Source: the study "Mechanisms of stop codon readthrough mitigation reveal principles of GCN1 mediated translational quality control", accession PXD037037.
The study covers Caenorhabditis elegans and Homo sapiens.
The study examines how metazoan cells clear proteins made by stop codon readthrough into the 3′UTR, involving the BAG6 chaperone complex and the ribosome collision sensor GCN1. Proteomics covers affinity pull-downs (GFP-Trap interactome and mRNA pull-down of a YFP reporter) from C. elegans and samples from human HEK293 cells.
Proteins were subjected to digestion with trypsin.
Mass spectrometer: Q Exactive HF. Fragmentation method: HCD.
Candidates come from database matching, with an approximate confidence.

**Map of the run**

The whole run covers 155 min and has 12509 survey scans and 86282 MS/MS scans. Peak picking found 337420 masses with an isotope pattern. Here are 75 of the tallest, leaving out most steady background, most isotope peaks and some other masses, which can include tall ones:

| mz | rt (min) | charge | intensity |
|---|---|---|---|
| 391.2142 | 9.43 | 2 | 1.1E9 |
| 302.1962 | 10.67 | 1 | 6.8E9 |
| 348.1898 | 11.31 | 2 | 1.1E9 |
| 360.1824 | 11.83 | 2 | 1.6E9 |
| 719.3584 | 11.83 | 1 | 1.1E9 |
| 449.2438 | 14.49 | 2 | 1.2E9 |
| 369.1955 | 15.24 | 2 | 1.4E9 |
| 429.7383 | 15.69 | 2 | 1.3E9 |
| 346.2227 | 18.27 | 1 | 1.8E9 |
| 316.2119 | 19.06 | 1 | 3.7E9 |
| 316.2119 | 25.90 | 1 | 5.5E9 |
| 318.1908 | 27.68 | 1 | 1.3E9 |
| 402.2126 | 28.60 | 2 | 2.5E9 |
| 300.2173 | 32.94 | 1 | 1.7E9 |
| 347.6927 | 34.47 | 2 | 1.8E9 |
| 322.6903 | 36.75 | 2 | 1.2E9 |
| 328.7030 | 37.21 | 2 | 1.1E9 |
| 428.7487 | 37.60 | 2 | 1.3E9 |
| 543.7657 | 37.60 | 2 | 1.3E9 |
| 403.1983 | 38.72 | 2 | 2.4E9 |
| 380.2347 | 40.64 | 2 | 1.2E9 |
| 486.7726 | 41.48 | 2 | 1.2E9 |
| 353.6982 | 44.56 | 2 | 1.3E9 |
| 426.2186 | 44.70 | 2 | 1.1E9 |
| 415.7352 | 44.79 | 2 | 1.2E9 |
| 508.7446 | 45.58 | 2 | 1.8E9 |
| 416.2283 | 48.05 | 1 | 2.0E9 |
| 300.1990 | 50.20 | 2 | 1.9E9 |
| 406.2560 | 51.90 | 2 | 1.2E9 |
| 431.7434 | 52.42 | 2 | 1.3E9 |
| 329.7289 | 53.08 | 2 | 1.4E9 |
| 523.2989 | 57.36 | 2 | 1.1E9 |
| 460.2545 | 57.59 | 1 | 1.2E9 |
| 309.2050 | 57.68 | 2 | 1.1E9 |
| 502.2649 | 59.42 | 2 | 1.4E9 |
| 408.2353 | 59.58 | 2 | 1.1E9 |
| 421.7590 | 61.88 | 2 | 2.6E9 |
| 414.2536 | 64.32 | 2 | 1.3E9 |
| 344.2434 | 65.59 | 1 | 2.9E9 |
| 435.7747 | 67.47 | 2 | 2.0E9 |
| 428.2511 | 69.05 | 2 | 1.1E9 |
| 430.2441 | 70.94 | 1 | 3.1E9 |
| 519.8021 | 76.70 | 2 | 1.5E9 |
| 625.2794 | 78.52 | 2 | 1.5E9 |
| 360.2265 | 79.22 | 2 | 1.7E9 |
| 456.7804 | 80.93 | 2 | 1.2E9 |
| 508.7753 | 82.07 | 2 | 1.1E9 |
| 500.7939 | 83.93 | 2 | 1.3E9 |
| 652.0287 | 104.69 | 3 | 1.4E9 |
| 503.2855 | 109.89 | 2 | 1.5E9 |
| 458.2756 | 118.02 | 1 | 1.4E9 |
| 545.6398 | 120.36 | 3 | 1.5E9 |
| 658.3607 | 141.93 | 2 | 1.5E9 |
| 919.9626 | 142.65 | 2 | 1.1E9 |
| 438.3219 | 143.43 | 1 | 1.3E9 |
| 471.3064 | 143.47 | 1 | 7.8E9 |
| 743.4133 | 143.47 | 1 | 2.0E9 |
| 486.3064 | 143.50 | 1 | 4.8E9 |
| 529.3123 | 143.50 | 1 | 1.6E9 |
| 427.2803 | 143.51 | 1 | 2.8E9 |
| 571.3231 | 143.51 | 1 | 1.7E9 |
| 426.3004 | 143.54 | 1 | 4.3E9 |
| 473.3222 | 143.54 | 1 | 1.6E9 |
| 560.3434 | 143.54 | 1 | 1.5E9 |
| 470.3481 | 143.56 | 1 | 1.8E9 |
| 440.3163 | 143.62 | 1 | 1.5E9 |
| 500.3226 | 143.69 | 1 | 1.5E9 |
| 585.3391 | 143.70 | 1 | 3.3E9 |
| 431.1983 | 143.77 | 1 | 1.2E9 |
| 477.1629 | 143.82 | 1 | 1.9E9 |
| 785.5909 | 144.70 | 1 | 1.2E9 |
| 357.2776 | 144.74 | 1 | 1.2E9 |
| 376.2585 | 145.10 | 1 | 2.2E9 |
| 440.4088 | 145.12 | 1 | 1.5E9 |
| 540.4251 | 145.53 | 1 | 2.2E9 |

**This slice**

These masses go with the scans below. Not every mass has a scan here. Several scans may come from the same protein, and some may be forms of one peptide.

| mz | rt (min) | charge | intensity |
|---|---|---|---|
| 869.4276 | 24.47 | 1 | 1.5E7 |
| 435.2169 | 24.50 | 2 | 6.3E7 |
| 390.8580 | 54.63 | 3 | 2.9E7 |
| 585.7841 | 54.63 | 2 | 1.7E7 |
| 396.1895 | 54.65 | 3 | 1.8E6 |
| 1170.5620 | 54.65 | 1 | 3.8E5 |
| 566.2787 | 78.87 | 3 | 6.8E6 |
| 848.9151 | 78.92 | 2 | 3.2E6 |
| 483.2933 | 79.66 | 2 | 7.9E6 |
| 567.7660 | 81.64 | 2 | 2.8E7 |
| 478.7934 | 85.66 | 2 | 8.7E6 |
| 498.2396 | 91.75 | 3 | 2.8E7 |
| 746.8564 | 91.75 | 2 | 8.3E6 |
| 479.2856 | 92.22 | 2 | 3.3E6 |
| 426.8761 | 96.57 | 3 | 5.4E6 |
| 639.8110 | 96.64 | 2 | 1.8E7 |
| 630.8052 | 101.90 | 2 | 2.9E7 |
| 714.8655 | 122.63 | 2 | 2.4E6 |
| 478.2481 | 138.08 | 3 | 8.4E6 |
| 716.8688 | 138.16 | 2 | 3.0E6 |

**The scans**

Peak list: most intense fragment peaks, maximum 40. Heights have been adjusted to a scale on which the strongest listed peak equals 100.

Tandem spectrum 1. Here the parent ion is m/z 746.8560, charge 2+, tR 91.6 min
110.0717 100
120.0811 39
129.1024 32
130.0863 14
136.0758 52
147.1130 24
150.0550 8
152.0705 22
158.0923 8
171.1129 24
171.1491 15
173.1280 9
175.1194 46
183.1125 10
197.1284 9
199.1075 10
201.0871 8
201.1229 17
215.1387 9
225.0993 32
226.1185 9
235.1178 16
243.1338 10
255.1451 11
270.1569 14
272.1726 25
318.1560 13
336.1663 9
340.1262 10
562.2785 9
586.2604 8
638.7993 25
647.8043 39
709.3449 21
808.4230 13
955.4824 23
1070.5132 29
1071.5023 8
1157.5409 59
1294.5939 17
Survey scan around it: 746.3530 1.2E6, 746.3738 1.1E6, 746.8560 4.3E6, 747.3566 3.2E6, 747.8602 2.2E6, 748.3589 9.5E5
Peak annotations: 175.1194 y(1) +R, 562.2785 y(5), 709.3449 y(6) +F, 808.4230 y(7) +V, 955.4824 y(8) +F, 1070.5132 y(9) +D, 1157.5409 y(10) +S, 1294.5939 y(11) +H, 647.8043 y(11)++, 199.1075 b(2) +TP, 336.1663 b(3) +H, 158.0923 y(1)-NH3, 638.7993 y(11)-H2O++, 318.1560 b(3)-H2O, 171.1129 a(2), 225.0993 internal-HS, 235.1178 internal-PH, 340.1262 internal-HSD, 110.0717 H immonium, 120.0811 F immonium
Candidate: TPHSDFVFANAMR (99%)
Source protein: NADH dehydrogenase [ubiquinone] 1 alpha subcomplex subunit 10, mitochondrial (nuo-4, Q21233)

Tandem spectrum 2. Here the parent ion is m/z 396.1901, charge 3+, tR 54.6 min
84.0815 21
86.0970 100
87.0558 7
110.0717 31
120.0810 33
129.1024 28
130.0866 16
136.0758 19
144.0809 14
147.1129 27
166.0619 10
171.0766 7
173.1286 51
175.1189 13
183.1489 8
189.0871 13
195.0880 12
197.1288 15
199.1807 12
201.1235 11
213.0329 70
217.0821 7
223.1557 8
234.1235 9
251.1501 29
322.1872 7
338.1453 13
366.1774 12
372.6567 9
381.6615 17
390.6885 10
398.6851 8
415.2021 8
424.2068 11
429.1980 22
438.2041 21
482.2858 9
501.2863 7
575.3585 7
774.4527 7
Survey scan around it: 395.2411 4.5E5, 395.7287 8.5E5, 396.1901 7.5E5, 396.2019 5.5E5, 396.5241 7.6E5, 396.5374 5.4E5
Peak annotations: 147.1129 y(1) +K, 398.6851 y(6)++, 129.1024 y(1)-H2O, 130.0866 y(1)-NH3, 87.0558 a(1), 84.0815 K-NH3 immonium, 86.0970 L/I immonium, 110.0717 H immonium, 120.0810 F immonium, 136.0758 Y immonium
Candidate: NYIGH(ox)EYFK (35%) or something else (65%)
Source protein: NADH dehydrogenase [ubiquinone] 1 alpha subcomplex subunit 10, mitochondrial (nuo-4, Q21233), if the peptide is right

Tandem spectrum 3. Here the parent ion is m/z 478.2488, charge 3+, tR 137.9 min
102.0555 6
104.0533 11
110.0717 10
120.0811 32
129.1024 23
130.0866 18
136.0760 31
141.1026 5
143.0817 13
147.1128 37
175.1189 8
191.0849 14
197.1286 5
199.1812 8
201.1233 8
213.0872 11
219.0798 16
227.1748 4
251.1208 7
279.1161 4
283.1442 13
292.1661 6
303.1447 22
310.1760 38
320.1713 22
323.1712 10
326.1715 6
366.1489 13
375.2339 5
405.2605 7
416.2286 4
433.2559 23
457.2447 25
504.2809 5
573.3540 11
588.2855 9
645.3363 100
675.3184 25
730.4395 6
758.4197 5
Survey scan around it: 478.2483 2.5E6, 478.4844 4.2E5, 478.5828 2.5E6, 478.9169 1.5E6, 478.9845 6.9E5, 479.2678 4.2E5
Peak annotations: 147.1128 y(1) +K, 310.1760 y(2) +Y, 457.2447 y(3) +F, 588.2855 y(4) +M, 675.3184 y(5) +S, 320.1713 b(2) +YR, 433.2559 b(3) +L, 645.3363 b(5) +PD, 323.1712 b(5)++, 758.4197 b(6) +I, 129.1024 y(1)-H2O, 130.0866 y(1)-NH3, 292.1661 y(2)-H2O, 303.1447 b(2)-NH3, 416.2286 b(3)-NH3, 405.2605 a(3), 191.0849 internal-SM-CO, 201.1233 internal-IS, 213.0872 internal-PD, 219.0798 internal-SM, 251.1208 internal-MF-CO, 279.1161 internal-MF, 326.1715 internal-LPD, 366.1489 internal-SMF, 104.0533 M immonium, 120.0811 F immonium, 136.0760 Y immonium
Candidate: YRLPDISMFYK (99%)
Source protein: NADH dehydrogenase [ubiquinone] 1 alpha subcomplex subunit 10, mitochondrial (nuo-4, Q21233)

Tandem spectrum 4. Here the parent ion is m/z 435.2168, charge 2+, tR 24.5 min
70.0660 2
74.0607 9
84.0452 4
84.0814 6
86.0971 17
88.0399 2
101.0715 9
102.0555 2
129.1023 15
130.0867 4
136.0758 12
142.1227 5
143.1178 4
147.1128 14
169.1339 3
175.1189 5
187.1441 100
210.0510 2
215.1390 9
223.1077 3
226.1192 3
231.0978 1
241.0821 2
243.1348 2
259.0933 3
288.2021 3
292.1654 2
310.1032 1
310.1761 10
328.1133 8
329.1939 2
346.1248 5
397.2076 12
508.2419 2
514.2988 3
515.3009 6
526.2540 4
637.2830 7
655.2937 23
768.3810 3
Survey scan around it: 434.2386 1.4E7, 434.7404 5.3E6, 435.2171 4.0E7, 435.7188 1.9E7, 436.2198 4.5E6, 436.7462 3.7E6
Peak annotations: 147.1128 y(1) +K, 310.1761 y(2) +Y, 397.2076 y(3) +S, 526.2540 y(4) +E, 655.2937 y(5) +E, 768.3810 y(6) +I, 215.1390 b(2) +TI, 129.1023 y(1)-H2O, 130.0867 y(1)-NH3, 292.1654 y(2)-H2O, 508.2419 y(4)-H2O, 637.2830 y(5)-H2O, 74.0607 a(1), 187.1441 a(2), 231.0978 internal-EE-CO, 241.0821 internal-EE-H2O, 243.1348 internal-IE, 259.0933 internal-EE, 328.1133 internal-EES-H2O, 346.1248 internal-EES, 84.0452 E-H2O immonium, 84.0814 K-NH3 immonium, 86.0971 L/I immonium, 102.0555 E immonium, 136.0758 Y immonium
Candidate: TIEESYK (99%)
Source protein: NADH dehydrogenase [ubiquinone] 1 alpha subcomplex subunit 10, mitochondrial (nuo-4, Q21233)

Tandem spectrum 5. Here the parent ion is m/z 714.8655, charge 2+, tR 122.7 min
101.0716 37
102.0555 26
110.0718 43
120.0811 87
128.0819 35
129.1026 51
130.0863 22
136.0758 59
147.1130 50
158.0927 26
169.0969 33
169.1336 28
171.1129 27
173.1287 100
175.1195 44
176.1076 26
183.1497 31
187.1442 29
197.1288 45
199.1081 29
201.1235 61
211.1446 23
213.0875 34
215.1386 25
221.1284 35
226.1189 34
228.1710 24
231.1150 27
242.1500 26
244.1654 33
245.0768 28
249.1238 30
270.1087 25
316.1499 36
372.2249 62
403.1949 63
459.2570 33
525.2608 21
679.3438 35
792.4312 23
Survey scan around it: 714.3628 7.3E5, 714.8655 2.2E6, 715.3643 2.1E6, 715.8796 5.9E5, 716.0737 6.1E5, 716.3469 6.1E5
Peak annotations: 147.1130 y(1) +K, 372.2249 y(3) +PQ, 459.2570 y(4) +S, 679.3438 y(6) +GY, 792.4312 y(7) +I, 249.1238 b(2) +FT, 129.1026 y(1)-H2O, 130.0863 y(1)-NH3, 525.2608 y(9)-H2O++, 231.1150 b(2)-H2O, 221.1284 a(2), 101.0716 Q immonium, 120.0811 F immonium, 136.0758 Y immonium
Candidate: FTIQM(ox)IGYSPQK (99%)
Source protein: Probable peptidyl-glycine alpha-amidating monooxygenase pamn-1 (pamn-1, P83388)

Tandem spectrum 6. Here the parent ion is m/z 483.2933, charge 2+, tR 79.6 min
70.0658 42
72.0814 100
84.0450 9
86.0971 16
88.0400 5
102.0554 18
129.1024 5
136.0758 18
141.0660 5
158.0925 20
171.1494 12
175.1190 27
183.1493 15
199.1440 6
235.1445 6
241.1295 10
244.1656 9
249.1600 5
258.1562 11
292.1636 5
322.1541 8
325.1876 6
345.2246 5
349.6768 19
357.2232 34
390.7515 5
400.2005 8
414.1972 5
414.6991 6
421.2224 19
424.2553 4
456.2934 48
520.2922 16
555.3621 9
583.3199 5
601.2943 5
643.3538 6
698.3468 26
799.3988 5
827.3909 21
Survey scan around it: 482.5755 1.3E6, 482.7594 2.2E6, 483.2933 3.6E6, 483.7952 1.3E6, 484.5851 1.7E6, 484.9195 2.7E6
Peak annotations: none
Candidate: none found

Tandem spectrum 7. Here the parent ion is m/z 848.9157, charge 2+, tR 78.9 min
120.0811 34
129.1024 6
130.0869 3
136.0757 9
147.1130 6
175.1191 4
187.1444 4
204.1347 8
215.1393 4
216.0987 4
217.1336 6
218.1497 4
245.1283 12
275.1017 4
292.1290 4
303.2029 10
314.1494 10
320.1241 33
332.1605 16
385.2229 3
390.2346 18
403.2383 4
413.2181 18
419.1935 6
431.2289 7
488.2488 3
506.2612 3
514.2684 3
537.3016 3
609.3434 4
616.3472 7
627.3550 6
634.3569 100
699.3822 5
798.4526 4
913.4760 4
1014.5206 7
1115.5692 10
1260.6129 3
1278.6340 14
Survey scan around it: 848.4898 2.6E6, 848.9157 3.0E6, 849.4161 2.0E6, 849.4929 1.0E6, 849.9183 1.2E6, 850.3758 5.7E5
Peak annotations: 147.1130 y(1) +K, 218.1497 y(2) +A, 699.3822 y(7), 798.4526 y(8) +V, 913.4760 y(9) +D, 1014.5206 y(10) +T, 1115.5692 y(11) +T, 1278.6340 y(12) +Y, 320.1241 b(3) +DGF, 419.1935 b(4) +V, 129.1024 y(1)-H2O, 130.0869 y(1)-NH3, 1260.6129 y(12)-H2O, 292.1290 a(3), 120.0811 F immonium, 136.0757 Y immonium
Candidate: DGFVYTTDVGSHTVAK (99%)
Source protein: Probable peptidyl-glycine alpha-amidating monooxygenase pamn-1 (pamn-1, P83388)

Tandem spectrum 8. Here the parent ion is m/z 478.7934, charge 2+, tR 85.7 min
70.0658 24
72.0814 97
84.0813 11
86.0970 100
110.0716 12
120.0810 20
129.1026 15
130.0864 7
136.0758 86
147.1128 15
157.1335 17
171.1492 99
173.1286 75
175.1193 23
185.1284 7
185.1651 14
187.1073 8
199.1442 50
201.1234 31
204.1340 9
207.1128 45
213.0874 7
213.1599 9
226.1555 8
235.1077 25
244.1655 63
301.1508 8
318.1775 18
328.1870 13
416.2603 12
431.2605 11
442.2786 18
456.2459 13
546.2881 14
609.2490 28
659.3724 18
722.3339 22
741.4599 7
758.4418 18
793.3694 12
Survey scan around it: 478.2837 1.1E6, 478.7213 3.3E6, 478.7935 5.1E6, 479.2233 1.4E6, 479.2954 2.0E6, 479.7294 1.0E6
Peak annotations: 147.1128 y(1) +K, 204.1340 y(2) +G, 318.1775 y(3) +N, 431.2605 y(4) +L, 546.2881 y(5) +D, 659.3724 y(6) +L, 758.4418 y(7) +V, 199.1442 b(2) +VV, 129.1026 y(1)-H2O, 130.0864 y(1)-NH3, 187.1073 y(2)-NH3, 301.1508 y(3)-NH3, 171.1492 a(2), 185.1651 internal-VL-CO, 213.1599 internal-VL, 328.1870 internal-VLD, 456.2459 internal-LDLN, 72.0814 V immonium, 84.0813 K-NH3 immonium, 86.0970 L/I immonium
Candidate: VVVLDLNGK (99%)
Source protein: Probable peptidyl-glycine alpha-amidating monooxygenase pamn-1 (pamn-1, P83388)

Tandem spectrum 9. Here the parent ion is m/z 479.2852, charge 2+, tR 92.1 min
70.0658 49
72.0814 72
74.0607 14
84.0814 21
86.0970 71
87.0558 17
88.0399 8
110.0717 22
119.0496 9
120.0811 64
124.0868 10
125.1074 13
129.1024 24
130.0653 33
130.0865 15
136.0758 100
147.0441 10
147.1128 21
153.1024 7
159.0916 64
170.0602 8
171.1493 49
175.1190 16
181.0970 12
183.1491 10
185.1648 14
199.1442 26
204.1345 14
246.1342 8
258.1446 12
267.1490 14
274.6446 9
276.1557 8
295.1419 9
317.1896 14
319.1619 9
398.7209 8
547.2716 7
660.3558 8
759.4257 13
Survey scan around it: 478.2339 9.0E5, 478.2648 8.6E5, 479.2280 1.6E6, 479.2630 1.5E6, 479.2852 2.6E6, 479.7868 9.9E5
Compared with scan 8, the neutral mass is about 0.98 Da heavier. Recurring here: that scan's b(2), y(1) and y(2). Shifted by that mass: that scan's y(3) to 319.1619, y(5) to 547.2716, y(6) to 660.3558, y(7) to 759.4257.
Peak annotations: 147.1128 y(1) +K, 204.1345 y(2) +G, 319.1619 y(3) +N(deam), 547.2716 y(5) +DL, 660.3558 y(6) +L, 759.4257 y(7) +V, 199.1442 b(2) +VV, 129.1024 y(1)-H2O, 130.0865 y(1)-NH3, 171.1493 a(2), 72.0814 V immonium, 84.0814 K-NH3 immonium, 86.0970 L/I immonium, 88.0399 D immonium
Candidate: VVVLDLN(deam)GK (99%)
Source protein: Probable peptidyl-glycine alpha-amidating monooxygenase pamn-1 (pamn-1, P83388)

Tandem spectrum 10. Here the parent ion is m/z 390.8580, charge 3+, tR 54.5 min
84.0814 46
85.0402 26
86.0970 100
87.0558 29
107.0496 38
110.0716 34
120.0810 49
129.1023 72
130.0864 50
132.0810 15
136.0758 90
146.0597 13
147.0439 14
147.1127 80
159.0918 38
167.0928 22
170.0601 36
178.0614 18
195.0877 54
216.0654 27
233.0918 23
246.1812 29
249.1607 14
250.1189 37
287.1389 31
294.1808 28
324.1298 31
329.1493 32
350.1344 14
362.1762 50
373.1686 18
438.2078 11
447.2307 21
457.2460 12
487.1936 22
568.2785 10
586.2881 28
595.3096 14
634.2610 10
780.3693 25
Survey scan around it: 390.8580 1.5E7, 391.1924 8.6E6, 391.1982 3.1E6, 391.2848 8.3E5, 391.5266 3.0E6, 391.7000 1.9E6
Peak annotations: 147.1127 y(1) +K, 294.1808 y(2) +F, 457.2460 y(3) +Y, 586.2881 y(4) +E, 362.1762 y(5)++ +H, 780.3693 y(6) +G, 447.2307 y(7)++ +I, 129.1023 y(1)-H2O, 130.0864 y(1)-NH3, 568.2785 y(4)-H2O, 87.0558 a(1), 250.1189 a(2), 167.0928 internal-GH-CO, 195.0877 internal-GH, 324.1298 internal-GHE, 487.1936 internal-GHEY, 84.0814 K-NH3 immonium, 86.0970 L/I immonium, 110.0716 H immonium, 120.0810 F immonium, 136.0758 Y immonium
Candidate: NYIGHEYFK (99%)
Source protein: NADH dehydrogenase [ubiquinone] 1 alpha subcomplex subunit 10, mitochondrial (nuo-4, Q21233)

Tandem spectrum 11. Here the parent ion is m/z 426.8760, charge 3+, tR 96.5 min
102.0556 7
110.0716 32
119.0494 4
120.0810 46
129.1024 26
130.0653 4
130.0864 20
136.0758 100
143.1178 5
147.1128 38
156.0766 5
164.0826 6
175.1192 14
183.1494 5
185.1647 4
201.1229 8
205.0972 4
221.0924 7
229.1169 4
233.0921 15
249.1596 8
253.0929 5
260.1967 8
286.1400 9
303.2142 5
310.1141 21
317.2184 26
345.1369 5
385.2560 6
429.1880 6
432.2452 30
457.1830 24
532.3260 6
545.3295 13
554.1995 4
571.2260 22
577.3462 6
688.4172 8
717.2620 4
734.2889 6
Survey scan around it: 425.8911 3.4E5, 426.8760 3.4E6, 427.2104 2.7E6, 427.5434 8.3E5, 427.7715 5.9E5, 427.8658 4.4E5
Peak annotations: 147.1128 y(1) +K, 260.1967 y(2) +L, 317.2184 y(3) +G, 432.2452 y(4) +D, 545.3295 y(5) +I, 253.0929 b(2) +HN(deam), 310.1141 b(3) +G, 457.1830 b(4) +F, 571.2260 b(5) +N, 734.2889 b(6) +Y, 129.1024 y(1)-H2O, 130.0864 y(1)-NH3, 554.1995 b(5)-NH3, 717.2620 b(6)-NH3, 429.1880 a(4), 201.1229 internal-ID-CO, 205.0972 internal-GF, 229.1169 internal-ID, 286.1400 internal-IDG, 110.0716 H immonium, 120.0810 F immonium, 136.0758 Y immonium
Candidate: HN(deam)GFNYIDGLK (98%)
Source protein: NADH dehydrogenase [ubiquinone] 1 alpha subcomplex subunit 10, mitochondrial (nuo-4, Q21233)

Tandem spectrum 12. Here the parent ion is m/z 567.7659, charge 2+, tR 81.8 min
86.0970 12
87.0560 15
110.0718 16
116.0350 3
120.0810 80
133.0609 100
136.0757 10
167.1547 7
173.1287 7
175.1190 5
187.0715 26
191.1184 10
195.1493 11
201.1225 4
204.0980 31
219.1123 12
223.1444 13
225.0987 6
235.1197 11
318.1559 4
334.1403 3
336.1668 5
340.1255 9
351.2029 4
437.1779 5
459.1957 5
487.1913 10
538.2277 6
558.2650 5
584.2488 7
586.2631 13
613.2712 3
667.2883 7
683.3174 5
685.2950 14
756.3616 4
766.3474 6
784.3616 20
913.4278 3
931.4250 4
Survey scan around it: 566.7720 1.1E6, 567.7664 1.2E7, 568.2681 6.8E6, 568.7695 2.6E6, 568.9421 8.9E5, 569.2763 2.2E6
Peak annotations: 133.0609 y(1) +N, 204.0980 y(2) +A, 336.1668 b(3) +TPH, 538.2277 b(5) +SD, 685.2950 b(6) +F, 784.3616 b(7) +V, 931.4250 b(8) +F, 116.0350 y(1)-NH3, 187.0715 y(2)-NH3, 334.1403 y(3)-NH3, 318.1559 b(3)-H2O, 667.2883 b(6)-H2O, 766.3474 b(7)-H2O, 913.4278 b(8)-H2O, 191.1184 internal-FA-CO, 219.1123 internal-FA, 225.0987 internal-HS, 235.1197 internal-PH, 340.1255 internal-HSD, 437.1779 internal-PHSD, 487.1913 internal-HSDF, 584.2488 internal-PHSDF, 683.3174 internal-PHSDFV, 87.0560 N immonium, 110.0718 H immonium, 120.0810 F immonium
Candidate: TPHSDFVFAN (99%)
Source protein: NADH dehydrogenase [ubiquinone] 1 alpha subcomplex subunit 10, mitochondrial (nuo-4, Q21233)

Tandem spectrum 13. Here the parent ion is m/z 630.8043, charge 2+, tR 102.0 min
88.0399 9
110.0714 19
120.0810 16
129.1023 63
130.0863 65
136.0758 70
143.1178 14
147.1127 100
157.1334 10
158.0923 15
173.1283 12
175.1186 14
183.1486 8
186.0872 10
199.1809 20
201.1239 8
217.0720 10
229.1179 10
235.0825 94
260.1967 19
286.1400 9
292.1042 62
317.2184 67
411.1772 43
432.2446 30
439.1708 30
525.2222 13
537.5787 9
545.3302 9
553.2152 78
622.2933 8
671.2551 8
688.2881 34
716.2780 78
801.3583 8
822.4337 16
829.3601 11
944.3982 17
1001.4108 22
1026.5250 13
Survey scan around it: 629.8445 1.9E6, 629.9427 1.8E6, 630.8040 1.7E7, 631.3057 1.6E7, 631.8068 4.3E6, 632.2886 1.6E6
Compared with scan 11, the neutral mass is about 18.01 Da lighter. Shared peaks include scan 11's y(1), y(2), y(3), y(4) and y(5). Moved by the same mass: scan 11's b(2) to 235.0825, b(3) to 292.1042, b(4) to 439.1708, b(5) to 553.2152, b(6) to 716.2780.
Peak annotations: 147.1127 y(1) +K, 260.1967 y(2) +L, 317.2184 y(3) +G, 432.2446 y(4) +D, 545.3302 y(5) +I, 822.4337 y(7) +NY, 1026.5250 y(9) +GF, 235.0825 b(2) +HN(-nh3), 292.1042 b(3) +G, 439.1708 b(4) +F, 553.2152 b(5) +N, 716.2780 b(6) +Y, 829.3601 b(7) +I, 944.3982 b(8) +D, 1001.4108 b(9) +G, 129.1023 y(1)-H2O, 130.0863 y(1)-NH3, 217.0720 b(2)-H2O, 411.1772 a(4), 525.2222 a(5), 688.2881 a(6), 622.2933 p-NH3++, 201.1239 internal-ID-CO, 229.1179 internal-ID, 286.1400 internal-IDG, 88.0399 D immonium, 110.0714 H immonium, 120.0810 F immonium, 136.0758 Y immonium
Candidate: HN(-nh3)GFNYIDGLK (75%) or something else (25%)
Source protein: NADH dehydrogenase [ubiquinone] 1 alpha subcomplex subunit 10, mitochondrial (nuo-4, Q21233), if the peptide is right

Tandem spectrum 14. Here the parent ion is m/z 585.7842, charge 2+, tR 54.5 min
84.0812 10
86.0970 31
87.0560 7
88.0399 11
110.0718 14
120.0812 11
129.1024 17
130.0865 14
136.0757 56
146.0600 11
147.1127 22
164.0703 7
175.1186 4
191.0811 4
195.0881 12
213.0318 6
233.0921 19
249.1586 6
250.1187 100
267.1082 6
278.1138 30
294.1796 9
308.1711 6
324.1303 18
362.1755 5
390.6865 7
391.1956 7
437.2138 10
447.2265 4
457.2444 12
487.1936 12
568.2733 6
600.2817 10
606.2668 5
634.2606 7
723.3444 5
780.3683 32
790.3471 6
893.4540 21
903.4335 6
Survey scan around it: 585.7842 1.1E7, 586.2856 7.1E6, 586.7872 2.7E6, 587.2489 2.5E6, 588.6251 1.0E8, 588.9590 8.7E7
Same neutral mass as scan 10, at another charge and at about the same time. The peaks in common include scan 10's y(1), y(2), y(3), y(5)++, y(6) and y(7)++.
Peak annotations: 147.1127 y(1) +K, 294.1796 y(2) +F, 457.2444 y(3) +Y, 723.3444 y(5) +HE, 362.1755 y(5)++, 780.3683 y(6) +G, 390.6865 y(6)++, 893.4540 y(7) +I, 447.2265 y(7)++, 278.1138 b(2) +NY, 391.1956 b(3) +I, 129.1024 y(1)-H2O, 130.0865 y(1)-NH3, 568.2733 y(4)-H2O, 87.0560 a(1), 250.1187 a(2), 195.0881 internal-GH, 267.1082 internal-HE, 308.1711 internal-IGH, 324.1303 internal-GHE, 437.2138 internal-IGHE, 487.1936 internal-GHEY, 84.0812 K-NH3 immonium, 86.0970 L/I immonium, 110.0718 H immonium, 120.0812 F immonium, 136.0757 Y immonium
Candidate: NYIGHEYFK (99%)
Source protein: NADH dehydrogenase [ubiquinone] 1 alpha subcomplex subunit 10, mitochondrial (nuo-4, Q21233)

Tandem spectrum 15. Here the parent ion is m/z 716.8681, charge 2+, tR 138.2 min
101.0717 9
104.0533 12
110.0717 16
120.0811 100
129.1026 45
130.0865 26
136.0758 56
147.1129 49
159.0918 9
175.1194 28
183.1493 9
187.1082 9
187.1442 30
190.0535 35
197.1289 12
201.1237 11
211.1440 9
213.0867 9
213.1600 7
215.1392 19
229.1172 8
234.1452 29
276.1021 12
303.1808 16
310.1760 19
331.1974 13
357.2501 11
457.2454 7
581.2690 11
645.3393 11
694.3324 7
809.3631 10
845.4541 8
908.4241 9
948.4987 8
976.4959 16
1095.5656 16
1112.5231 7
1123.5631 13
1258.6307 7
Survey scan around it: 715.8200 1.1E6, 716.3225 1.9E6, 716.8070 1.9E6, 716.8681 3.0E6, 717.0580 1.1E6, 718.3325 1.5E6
Same neutral mass as scan 3, at another charge and at about the same time. The peaks in common include that scan's b(5), y(1), y(2) and y(3).
Peak annotations: 147.1129 y(1) +K, 310.1760 y(2) +Y, 457.2454 y(3) +F, 645.3393 b(5), 845.4541 b(7) +IS, 976.4959 b(8) +M, 1123.5631 b(9) +F, 129.1026 y(1)-H2O, 130.0865 y(1)-NH3, 1095.5656 y(9)-H2O, 948.4987 a(8), 183.1493 internal-LP-CO, 201.1237 internal-IS, 211.1440 internal-LP, 213.0867 internal-PD, 229.1172 internal-DI, 104.0533 M immonium, 120.0811 F immonium, 136.0758 Y immonium
Candidate: YRLPDISMFYK (99%)
Source protein: NADH dehydrogenase [ubiquinone] 1 alpha subcomplex subunit 10, mitochondrial (nuo-4, Q21233)

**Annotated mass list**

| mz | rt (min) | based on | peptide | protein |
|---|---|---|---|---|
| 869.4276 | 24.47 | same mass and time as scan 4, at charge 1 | TIEESYK | nuo-4 |
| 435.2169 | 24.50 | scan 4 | TIEESYK | nuo-4 |
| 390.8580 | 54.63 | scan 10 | NYIGHEYFK | nuo-4 |
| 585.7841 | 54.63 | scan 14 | NYIGHEYFK | nuo-4 |
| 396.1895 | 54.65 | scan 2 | NYIGH(ox)EYFK (only a guess) | nuo-4, if the peptide is right |
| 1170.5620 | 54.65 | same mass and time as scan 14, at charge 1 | NYIGHEYFK | nuo-4 |
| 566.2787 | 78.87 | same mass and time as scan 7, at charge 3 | DGFVYTTDVGSHTVAK | pamn-1 |
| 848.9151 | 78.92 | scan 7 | DGFVYTTDVGSHTVAK | pamn-1 |
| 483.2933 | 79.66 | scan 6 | not assigned | - |
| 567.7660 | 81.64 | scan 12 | TPHSDFVFAN | nuo-4 |
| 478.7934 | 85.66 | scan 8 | VVVLDLNGK | pamn-1 |
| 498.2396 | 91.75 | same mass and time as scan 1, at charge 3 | TPHSDFVFANAMR | nuo-4 |
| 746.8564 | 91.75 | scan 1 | TPHSDFVFANAMR | nuo-4 |
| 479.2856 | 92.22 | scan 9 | VVVLDLN(deam)GK | pamn-1 |
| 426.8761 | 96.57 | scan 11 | HN(deam)GFNYIDGLK | nuo-4 |
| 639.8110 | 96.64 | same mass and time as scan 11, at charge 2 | HN(deam)GFNYIDGLK | nuo-4 |
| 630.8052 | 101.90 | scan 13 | HN(-nh3)GFNYIDGLK (uncertain) | nuo-4, if the peptide is right |
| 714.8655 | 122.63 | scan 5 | FTIQM(ox)IGYSPQK | pamn-1 |
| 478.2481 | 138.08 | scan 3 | YRLPDISMFYK | nuo-4 |
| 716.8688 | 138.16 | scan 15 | YRLPDISMFYK | nuo-4 |

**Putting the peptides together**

- Scans 1, 3, 4, 10, 11, 12, 14 and 15: 6 peptides of NADH dehydrogenase [ubiquinone] 1 alpha subcomplex subunit 10, mitochondrial (nuo-4, Q21233). These scans cover residues 51-61, 129-139, 180-192, 195-203 and 256-262 of its 436 residues. Scans 2 and 13 may belong here too.
- Scans 5, 7, 8 and 9: 3 peptides of Probable peptidyl-glycine alpha-amidating monooxygenase pamn-1 (pamn-1, P83388). These scans cover residues 35-46, 435-450 and 501-509 of its 663 residues.